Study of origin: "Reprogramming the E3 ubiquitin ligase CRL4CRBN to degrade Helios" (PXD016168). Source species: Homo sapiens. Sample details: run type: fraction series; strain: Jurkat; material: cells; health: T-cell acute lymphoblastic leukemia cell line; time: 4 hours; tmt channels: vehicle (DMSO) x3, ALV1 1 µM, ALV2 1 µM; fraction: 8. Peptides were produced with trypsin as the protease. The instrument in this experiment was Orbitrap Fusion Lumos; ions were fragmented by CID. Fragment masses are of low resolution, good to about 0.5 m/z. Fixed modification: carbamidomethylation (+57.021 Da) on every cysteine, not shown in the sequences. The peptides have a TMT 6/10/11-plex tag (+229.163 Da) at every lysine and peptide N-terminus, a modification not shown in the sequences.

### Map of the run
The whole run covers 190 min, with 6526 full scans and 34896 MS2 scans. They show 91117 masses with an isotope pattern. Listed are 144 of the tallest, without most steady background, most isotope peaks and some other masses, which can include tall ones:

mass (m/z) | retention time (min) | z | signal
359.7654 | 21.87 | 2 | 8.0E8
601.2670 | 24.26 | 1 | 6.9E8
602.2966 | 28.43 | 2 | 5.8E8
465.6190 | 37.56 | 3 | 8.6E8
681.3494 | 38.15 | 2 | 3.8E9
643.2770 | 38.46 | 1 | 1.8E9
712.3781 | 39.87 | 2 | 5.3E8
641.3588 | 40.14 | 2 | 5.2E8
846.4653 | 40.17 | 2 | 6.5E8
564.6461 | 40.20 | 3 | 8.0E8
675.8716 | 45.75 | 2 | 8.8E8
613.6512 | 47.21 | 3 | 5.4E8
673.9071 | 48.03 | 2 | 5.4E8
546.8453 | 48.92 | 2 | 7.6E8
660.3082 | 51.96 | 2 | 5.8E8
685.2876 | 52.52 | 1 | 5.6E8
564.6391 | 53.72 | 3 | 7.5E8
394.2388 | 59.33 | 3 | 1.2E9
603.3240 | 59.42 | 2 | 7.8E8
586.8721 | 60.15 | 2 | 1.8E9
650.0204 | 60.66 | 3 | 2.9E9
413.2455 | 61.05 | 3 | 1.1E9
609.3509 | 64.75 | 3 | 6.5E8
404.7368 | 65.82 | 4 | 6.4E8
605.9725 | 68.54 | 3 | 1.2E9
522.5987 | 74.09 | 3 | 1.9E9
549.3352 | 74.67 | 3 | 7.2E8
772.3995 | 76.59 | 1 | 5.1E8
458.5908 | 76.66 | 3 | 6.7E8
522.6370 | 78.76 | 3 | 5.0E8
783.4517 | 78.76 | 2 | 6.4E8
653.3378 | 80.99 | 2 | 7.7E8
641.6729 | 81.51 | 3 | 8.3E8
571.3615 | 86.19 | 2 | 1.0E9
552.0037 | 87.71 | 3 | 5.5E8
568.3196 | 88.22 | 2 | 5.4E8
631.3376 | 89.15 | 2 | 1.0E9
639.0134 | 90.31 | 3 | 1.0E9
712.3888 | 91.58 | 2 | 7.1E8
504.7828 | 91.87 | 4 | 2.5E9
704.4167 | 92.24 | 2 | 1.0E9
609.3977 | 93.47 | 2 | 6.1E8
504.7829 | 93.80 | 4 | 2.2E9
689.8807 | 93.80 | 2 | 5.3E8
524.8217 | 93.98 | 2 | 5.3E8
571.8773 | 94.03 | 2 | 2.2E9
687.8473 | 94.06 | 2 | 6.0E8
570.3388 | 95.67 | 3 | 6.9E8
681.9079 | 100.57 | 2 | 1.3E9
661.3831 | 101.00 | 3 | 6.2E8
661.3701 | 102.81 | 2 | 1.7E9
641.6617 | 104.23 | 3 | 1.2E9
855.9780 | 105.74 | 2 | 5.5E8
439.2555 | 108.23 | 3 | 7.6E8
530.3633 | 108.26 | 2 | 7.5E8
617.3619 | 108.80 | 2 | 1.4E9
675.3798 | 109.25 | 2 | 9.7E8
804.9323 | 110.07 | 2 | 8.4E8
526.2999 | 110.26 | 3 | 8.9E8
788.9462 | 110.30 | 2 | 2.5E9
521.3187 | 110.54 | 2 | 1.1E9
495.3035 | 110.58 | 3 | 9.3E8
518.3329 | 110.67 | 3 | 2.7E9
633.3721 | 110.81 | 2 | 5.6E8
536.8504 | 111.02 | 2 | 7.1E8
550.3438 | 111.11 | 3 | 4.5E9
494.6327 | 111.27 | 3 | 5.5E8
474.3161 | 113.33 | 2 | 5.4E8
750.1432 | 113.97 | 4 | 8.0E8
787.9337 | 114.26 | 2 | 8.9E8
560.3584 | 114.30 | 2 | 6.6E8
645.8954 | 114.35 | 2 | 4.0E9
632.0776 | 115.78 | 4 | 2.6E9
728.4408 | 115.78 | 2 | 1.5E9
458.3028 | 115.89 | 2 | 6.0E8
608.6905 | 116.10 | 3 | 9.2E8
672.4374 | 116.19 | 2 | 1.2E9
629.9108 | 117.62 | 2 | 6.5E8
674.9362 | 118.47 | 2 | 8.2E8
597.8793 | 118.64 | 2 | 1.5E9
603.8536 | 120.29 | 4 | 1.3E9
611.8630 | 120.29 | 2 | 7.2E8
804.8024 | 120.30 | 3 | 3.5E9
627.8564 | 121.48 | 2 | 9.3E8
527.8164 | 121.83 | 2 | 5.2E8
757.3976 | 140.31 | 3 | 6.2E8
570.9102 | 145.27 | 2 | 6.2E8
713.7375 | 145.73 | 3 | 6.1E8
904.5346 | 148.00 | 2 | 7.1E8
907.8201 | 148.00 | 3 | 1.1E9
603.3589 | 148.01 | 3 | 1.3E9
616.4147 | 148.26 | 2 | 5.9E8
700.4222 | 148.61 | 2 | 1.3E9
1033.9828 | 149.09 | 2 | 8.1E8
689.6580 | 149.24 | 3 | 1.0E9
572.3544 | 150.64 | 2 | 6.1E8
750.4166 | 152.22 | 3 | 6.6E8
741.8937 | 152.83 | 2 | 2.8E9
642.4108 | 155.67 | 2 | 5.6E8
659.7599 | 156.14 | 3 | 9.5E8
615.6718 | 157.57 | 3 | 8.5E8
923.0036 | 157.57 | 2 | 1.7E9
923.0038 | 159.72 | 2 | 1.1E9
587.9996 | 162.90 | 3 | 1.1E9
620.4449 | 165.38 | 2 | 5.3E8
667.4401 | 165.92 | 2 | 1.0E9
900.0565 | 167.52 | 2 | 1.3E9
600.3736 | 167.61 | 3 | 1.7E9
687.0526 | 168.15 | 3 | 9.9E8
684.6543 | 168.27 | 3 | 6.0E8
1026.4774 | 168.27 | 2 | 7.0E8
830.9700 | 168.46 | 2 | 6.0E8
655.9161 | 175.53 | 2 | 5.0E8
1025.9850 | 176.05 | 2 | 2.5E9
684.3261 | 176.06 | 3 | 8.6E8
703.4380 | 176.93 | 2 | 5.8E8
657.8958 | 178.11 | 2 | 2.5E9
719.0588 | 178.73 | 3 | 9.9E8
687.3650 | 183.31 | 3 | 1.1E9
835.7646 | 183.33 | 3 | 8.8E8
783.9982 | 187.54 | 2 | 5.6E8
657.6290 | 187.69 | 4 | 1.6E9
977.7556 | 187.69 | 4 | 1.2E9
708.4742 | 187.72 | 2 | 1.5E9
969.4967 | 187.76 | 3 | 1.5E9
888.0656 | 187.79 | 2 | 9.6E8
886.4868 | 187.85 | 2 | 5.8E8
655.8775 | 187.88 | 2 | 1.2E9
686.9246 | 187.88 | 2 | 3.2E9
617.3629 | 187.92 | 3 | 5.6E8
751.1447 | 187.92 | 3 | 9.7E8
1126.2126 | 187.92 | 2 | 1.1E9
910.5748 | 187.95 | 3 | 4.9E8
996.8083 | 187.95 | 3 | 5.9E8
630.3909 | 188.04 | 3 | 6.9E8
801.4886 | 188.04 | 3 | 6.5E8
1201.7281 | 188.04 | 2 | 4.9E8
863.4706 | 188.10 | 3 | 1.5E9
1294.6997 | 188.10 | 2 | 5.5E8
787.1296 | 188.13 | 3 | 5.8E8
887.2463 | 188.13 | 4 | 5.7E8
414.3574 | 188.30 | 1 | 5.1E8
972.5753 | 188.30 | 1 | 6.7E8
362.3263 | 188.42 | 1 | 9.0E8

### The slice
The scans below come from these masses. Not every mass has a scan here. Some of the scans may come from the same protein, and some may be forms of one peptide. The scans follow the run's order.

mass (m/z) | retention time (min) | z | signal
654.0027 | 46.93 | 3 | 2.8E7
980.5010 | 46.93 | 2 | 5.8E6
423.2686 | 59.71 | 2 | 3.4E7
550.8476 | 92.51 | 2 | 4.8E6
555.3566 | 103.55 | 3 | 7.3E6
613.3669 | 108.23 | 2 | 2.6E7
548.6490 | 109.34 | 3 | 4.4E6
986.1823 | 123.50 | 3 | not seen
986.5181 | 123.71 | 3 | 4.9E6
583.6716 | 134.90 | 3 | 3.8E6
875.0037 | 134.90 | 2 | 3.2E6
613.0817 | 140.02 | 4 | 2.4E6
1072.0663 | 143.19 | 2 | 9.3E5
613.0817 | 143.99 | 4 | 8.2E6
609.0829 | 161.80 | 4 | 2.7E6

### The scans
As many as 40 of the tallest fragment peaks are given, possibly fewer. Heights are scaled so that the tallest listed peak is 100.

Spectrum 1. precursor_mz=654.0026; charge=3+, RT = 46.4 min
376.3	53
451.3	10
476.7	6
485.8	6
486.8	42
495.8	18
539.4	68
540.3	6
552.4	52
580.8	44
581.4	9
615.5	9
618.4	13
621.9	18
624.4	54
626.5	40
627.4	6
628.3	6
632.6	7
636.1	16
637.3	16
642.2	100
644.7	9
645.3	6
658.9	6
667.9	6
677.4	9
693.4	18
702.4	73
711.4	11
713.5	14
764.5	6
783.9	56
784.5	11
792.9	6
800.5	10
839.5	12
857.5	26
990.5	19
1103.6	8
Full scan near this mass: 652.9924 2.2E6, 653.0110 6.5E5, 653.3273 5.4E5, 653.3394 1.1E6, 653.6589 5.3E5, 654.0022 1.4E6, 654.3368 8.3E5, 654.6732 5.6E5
First choice: EASEDASALGSSSYK
Match probability: 0.99
Fragment ions:
ion	m/z
y1	376.3
b7-H2O²⁺	451.3
y7²⁺	485.8
b8-H2O²⁺	486.8
b8²⁺	495.8
y2	539.4
y2+i	540.3
b9²⁺	552.4
b10²⁺	580.8
b11-H2O²⁺	615.5
a4	618.4
b11²⁺	624.4
y3	626.5
y3+i	627.4
b12-H2O²⁺	658.9
b12²⁺	667.9
b13-H2O²⁺	702.4
b13²⁺	711.4
y4	713.5
b14-H2O²⁺	783.9
y5	800.5
y6-H2O	839.5
y6	857.5
b8	990.5
b9	1103.6

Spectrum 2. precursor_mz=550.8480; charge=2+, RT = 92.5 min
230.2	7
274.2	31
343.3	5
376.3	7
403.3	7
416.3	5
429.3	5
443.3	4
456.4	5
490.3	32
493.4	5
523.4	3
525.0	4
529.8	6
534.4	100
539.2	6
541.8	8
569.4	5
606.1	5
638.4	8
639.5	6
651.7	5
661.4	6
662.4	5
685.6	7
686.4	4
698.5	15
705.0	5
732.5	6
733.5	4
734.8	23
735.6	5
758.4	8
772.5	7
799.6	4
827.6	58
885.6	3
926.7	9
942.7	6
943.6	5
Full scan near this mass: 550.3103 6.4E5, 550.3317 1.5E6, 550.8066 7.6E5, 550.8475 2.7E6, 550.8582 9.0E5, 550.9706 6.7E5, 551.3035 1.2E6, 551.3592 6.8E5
First choice: IILEEVR
Match probability: 0.98
Fragment ions:
ion	m/z
y2	274.2
b1	343.3
y3	403.3
b2	456.4
prec-H2O²⁺	541.8
b3	569.4
b4	698.5
y6	758.4
a5	799.6
b5	827.6
b6	926.7

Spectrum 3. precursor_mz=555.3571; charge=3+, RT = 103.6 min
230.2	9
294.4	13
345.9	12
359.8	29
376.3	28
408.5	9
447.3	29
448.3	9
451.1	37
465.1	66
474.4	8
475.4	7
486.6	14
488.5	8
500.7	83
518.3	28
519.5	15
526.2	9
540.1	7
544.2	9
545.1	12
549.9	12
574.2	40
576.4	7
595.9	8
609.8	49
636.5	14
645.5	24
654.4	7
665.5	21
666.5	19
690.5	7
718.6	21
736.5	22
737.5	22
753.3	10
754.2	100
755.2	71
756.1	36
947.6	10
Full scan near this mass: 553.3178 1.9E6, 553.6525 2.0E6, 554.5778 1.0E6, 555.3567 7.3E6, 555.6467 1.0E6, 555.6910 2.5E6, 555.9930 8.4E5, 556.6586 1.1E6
First choice: KMPIAFAAK
Match probability: 0.99
Fragment ions:
ion	m/z
b1²⁺	294.4
y1	376.3
b3²⁺	408.5
y2	447.3
y2+i	448.3
b4²⁺	465.1
b5²⁺	500.7
y3	518.3
b6²⁺	574.2
b7²⁺	609.8
y4	665.5
a2	690.5
b2	718.6
y5	736.5

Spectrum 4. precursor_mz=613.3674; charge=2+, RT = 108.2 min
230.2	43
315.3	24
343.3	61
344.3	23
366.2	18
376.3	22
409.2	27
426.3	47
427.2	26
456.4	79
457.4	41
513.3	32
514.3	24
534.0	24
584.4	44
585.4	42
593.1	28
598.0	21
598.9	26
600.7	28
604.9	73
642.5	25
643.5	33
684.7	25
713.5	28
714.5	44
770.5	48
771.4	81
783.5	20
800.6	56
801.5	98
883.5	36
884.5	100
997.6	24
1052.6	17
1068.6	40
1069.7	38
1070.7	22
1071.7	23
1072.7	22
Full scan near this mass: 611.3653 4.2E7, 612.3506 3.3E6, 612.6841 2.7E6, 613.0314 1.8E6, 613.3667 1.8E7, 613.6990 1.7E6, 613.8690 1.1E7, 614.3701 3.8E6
First choice: LLWASPPGR
Match probability: 0.99
Fragment ions:
ion	m/z
a1	315.3
b1	343.3
y4-NH3	409.2
y4	426.3
b2	456.4
y5	513.3
y6	584.4
b3	642.5
b4	713.5
y7	770.5
b5	800.6
y8	883.5

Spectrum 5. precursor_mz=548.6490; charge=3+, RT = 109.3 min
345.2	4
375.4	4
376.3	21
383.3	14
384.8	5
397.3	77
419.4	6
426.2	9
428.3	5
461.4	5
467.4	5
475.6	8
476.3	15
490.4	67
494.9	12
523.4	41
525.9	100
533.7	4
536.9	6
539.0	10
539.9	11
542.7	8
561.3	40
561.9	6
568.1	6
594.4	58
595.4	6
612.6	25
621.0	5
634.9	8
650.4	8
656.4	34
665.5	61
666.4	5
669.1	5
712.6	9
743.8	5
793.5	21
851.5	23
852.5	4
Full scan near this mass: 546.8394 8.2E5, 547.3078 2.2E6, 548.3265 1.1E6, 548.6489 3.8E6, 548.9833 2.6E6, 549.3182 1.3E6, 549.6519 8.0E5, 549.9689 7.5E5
First choice: DTPLHWAAFK
Match probability: 0.99
Fragment ions:
ion	m/z
b1	345.2
y1	376.3
b5²⁺	397.3
y5²⁺	426.2
b6²⁺	490.4
y6²⁺	494.9
y2	523.4
b7²⁺	525.9
prec-H2O³⁺	542.7
b8²⁺	561.3
y3	594.4
y3+i	595.4
b9²⁺	634.9
y9²⁺	650.4
b4	656.4
y4	665.5
y4+i	666.4
b5	793.5
y5	851.5
y5+i	852.5

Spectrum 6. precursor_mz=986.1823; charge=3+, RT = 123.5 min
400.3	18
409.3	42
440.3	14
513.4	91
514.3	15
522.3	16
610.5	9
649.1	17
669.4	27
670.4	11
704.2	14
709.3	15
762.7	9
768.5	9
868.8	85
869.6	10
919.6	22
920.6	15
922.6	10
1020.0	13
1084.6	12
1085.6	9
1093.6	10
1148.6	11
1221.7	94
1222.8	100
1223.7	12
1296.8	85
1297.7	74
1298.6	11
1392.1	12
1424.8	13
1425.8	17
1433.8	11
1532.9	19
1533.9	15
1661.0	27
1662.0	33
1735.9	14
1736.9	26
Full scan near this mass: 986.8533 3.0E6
First choice: VALPPPDSSQPDVQPDSQTVFLPHR
Match probability: 0.99
Fragment ions:
ion	m/z
b2	400.3
y3	409.3
b3	513.4
b3+i	514.3
y4	522.3
b4	610.5
y11²⁺	649.1
y5	669.4
y5+i	670.4
y13²⁺	762.7
y6	768.5
y15²⁺	868.8
b7	919.6
b7+i	920.6
y9	1084.6
y9+i	1085.6
b9	1093.6
b10	1221.7
y22²⁺	1222.8
y11	1296.8
y11+i	1297.7
b24²⁺	1392.1
y12	1424.8
b12	1433.8
b13	1532.9
b13+i	1533.9
b14	1661.0
b14+i	1662.0
y15	1735.9

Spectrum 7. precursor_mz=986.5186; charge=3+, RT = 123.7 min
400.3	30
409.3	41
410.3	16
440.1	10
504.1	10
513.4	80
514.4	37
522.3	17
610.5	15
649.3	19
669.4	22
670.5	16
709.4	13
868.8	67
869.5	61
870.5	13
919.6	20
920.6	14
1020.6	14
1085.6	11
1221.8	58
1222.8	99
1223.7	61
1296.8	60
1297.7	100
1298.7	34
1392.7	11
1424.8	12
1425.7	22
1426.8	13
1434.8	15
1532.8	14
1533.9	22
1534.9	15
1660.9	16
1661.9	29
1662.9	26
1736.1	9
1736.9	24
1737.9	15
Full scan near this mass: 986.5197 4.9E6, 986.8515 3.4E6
First choice: VALPPPDSSQPDVQPDSQTVFLPHR as its M+1 isotope
Match probability: 0.70
Other possibilities: VALPPPDSSQPDVQPDSQ(+0.98)TVFLPHR, probability 0.20
The extra dalton could be deamidation or an isotope peak.
Fragment ions for the leading candidate:
ion	m/z
b2	400.3
y3	409.3
y3+i	410.3
b3	513.4
b3+i	514.4
y4	522.3
b4	610.5
y5	669.4
y15²⁺	868.8
y7	869.5
y7+i	870.5
b7	919.6
b7+i	920.6
b10	1221.8
y22²⁺	1222.8
y11	1296.8
y12	1424.8
b13	1532.8
b14	1660.9

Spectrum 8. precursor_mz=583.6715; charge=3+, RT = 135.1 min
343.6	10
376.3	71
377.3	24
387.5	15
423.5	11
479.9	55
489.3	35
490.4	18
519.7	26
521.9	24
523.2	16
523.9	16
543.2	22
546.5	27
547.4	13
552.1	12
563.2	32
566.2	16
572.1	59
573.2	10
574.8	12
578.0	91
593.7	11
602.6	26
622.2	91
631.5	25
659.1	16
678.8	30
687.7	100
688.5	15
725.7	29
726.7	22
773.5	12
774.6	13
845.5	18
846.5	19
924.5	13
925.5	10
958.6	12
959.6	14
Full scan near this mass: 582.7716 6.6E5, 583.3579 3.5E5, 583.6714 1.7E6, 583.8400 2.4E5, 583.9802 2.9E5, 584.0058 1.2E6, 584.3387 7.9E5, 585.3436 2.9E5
First choice: LNCLDISGTGLK
Match probability: 0.99
Fragment ions:
ion	m/z
y1	376.3
y1+i	377.3
b6²⁺	479.9
y2	489.3
y3	546.5
y3+i	547.4
b8²⁺	552.1
prec-H2O³⁺	578.0
b9²⁺	602.6
b10-H2O²⁺	622.2
b11²⁺	687.7
b5	845.5
b6	958.6

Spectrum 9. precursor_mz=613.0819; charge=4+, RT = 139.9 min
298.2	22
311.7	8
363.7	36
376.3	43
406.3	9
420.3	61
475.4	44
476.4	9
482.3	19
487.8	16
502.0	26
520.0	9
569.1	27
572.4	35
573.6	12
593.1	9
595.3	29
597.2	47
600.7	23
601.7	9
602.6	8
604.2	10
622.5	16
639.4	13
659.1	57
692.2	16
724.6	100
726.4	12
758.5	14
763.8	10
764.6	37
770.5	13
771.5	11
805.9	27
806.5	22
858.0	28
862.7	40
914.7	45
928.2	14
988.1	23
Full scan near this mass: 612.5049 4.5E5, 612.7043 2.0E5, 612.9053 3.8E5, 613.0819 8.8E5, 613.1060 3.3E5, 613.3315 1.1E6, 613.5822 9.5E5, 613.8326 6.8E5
First choice: DHLMLYPYHLSDIM(+15.99)VK
Match probability: 0.99
Fragment ions:
ion	m/z
b3²⁺	298.2
y3²⁺	311.7
b4²⁺	363.7
y1	376.3
b5²⁺	420.3
y2	475.4
y2+i	476.4
b2	482.3
b6²⁺	502.0
b12³⁺	572.4
b3	595.3
y3	622.5
b14³⁺	659.1
y10²⁺	724.6
b4	726.4
y11²⁺	805.9
b12²⁺	858.0
y12²⁺	862.7
b13²⁺	914.7
y13²⁺	928.2
b14²⁺	988.1

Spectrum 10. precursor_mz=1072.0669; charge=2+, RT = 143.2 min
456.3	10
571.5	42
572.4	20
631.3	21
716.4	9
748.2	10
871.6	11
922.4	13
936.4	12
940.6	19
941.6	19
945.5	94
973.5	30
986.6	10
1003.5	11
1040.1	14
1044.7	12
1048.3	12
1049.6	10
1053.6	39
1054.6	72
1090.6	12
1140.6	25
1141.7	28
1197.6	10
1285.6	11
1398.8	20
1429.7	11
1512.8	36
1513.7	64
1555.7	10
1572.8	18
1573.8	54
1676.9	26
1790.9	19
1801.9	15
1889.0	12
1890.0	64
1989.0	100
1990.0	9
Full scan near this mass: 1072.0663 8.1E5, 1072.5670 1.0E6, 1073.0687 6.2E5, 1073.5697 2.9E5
First choice: IIDSGPQLSGSLDYNVVH
Match probability: 0.90
Fragment ions:
ion	m/z
b2	456.3
b3	571.5
b3+i	572.4
y5	631.3
b7-H2O	922.4
b7	940.6
y9	1003.5
b8	1053.6
y10	1090.6
b9	1140.6
b10	1197.6
b13	1512.8
y15-NH3	1555.7
y15	1572.8
b16	1889.0

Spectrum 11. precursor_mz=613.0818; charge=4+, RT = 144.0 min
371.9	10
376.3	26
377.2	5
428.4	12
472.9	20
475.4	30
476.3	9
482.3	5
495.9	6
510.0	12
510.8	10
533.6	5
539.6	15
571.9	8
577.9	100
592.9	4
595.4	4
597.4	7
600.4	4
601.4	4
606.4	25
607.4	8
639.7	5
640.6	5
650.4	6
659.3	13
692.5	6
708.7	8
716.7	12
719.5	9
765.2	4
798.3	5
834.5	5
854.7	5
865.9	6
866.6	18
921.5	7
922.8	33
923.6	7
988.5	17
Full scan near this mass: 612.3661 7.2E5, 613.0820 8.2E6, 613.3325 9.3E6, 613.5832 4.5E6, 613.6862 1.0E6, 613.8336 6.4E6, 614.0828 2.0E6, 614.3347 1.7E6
Same precursor as scan 9, but 4 min later. A modification may sit on another residue here, which would move the fragments between the two sites. Recurring here: that scan's b2, b3, y1 and y2.
First choice: DHLM(+15.99)LYPYHLSDIMVK
Match probability: 0.99
Fragment ions:
ion	m/z
b4²⁺	371.9
y1	376.3
y1+i	377.2
b5²⁺	428.4
b9³⁺	472.9
y2	475.4
y2+i	476.3
b2	482.3
b6²⁺	510.0
b11³⁺	539.6
b12³⁺	577.9
b3	595.4
y3	606.4
y3+i	607.4
y10²⁺	716.7
y4	719.5
y5	834.5
y12²⁺	854.7
b12²⁺	865.9
y6	921.5
b13²⁺	922.8

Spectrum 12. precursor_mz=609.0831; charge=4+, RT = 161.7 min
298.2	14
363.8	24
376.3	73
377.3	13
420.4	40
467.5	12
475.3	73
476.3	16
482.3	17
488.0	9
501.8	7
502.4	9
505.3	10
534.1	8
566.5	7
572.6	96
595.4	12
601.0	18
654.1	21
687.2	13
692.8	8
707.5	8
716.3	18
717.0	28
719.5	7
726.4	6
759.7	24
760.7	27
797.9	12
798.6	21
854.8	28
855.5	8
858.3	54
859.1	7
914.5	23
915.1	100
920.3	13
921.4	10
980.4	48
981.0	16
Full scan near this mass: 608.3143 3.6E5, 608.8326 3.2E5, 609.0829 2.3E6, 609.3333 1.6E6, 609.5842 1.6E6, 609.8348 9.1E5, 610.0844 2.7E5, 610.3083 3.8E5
Against scan 11, this peptide measures about 15.99 Da lighter. The peaks in common include scan 11's b2, b3, y1, y2, y4, y10²⁺ and y12²⁺. Shifted by that mass, divided by the ion's charge: scan 11's b4²⁺ to 363.8, b5²⁺ to 420.4, b6²⁺ to 501.8, b9³⁺ to 467.5, b11³⁺ to 534.1.
First choice: DHLMLYPYHLSDIMVK
Match probability: 0.99
Fragment ions:
ion	m/z
b3²⁺	298.2
b4²⁺	363.8
y1	376.3
y1+i	377.3
b5²⁺	420.4
b9³⁺	467.5
y2	475.3
y2+i	476.3
b2	482.3
b6²⁺	501.8
b10³⁺	505.3
b11³⁺	534.1
b12³⁺	572.6
b3	595.4
y10-H2O²⁺	707.5
y10²⁺	716.3
y4	719.5
b4	726.4
y11²⁺	797.9
y12²⁺	854.8
b12²⁺	858.3
b13²⁺	914.5
y13²⁺	920.3
b14²⁺	980.4

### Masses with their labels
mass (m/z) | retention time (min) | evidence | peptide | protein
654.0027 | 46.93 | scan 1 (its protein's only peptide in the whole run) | EASEDASALGSSSYK | RBM19 (rests on one peptide)
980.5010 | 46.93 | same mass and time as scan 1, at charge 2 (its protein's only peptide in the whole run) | EASEDASALGSSSYK | RBM19 (rests on one peptide)
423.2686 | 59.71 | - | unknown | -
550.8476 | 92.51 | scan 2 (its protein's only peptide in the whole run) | IILEEVR | PIGA (rests on one peptide)
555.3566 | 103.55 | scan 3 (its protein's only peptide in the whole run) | KMPIAFAAK | NEPRO (rests on one peptide)
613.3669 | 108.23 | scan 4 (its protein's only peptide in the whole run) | LLWASPPGR | PTPRCAP (rests on one peptide)
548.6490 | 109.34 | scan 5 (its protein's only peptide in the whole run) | DTPLHWAAFK | ASB8 (rests on one peptide)
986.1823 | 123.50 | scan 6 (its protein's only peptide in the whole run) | VALPPPDSSQPDVQPDSQTVFLPHR | RGP1 (rests on one peptide)
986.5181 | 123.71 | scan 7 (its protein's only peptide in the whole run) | VALPPPDSSQPDVQPDSQTVFLPHR as its M+1 isotope (uncertain) | RGP1 (rests on one peptide)
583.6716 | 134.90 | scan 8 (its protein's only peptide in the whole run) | LNCLDISGTGLK | LRRC42 (rests on one peptide)
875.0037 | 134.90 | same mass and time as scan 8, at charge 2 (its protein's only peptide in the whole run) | LNCLDISGTGLK | LRRC42 (rests on one peptide)
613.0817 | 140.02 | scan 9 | DHLMLYPYHLSDIM(+15.99)VK | FAM91A1
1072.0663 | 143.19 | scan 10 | IIDSGPQLSGSLDYNVVH | FAM91A1
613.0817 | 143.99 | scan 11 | DHLM(+15.99)LYPYHLSDIMVK | FAM91A1
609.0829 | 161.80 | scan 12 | DHLMLYPYHLSDIMVK | FAM91A1

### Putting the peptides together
- Scans 9, 10, 11 and 12: 2 peptides of Protein FAM91A1 (FAM91A1, Q658Y4). These scans cover residues 73-88 and 196-213 of its 838 residues.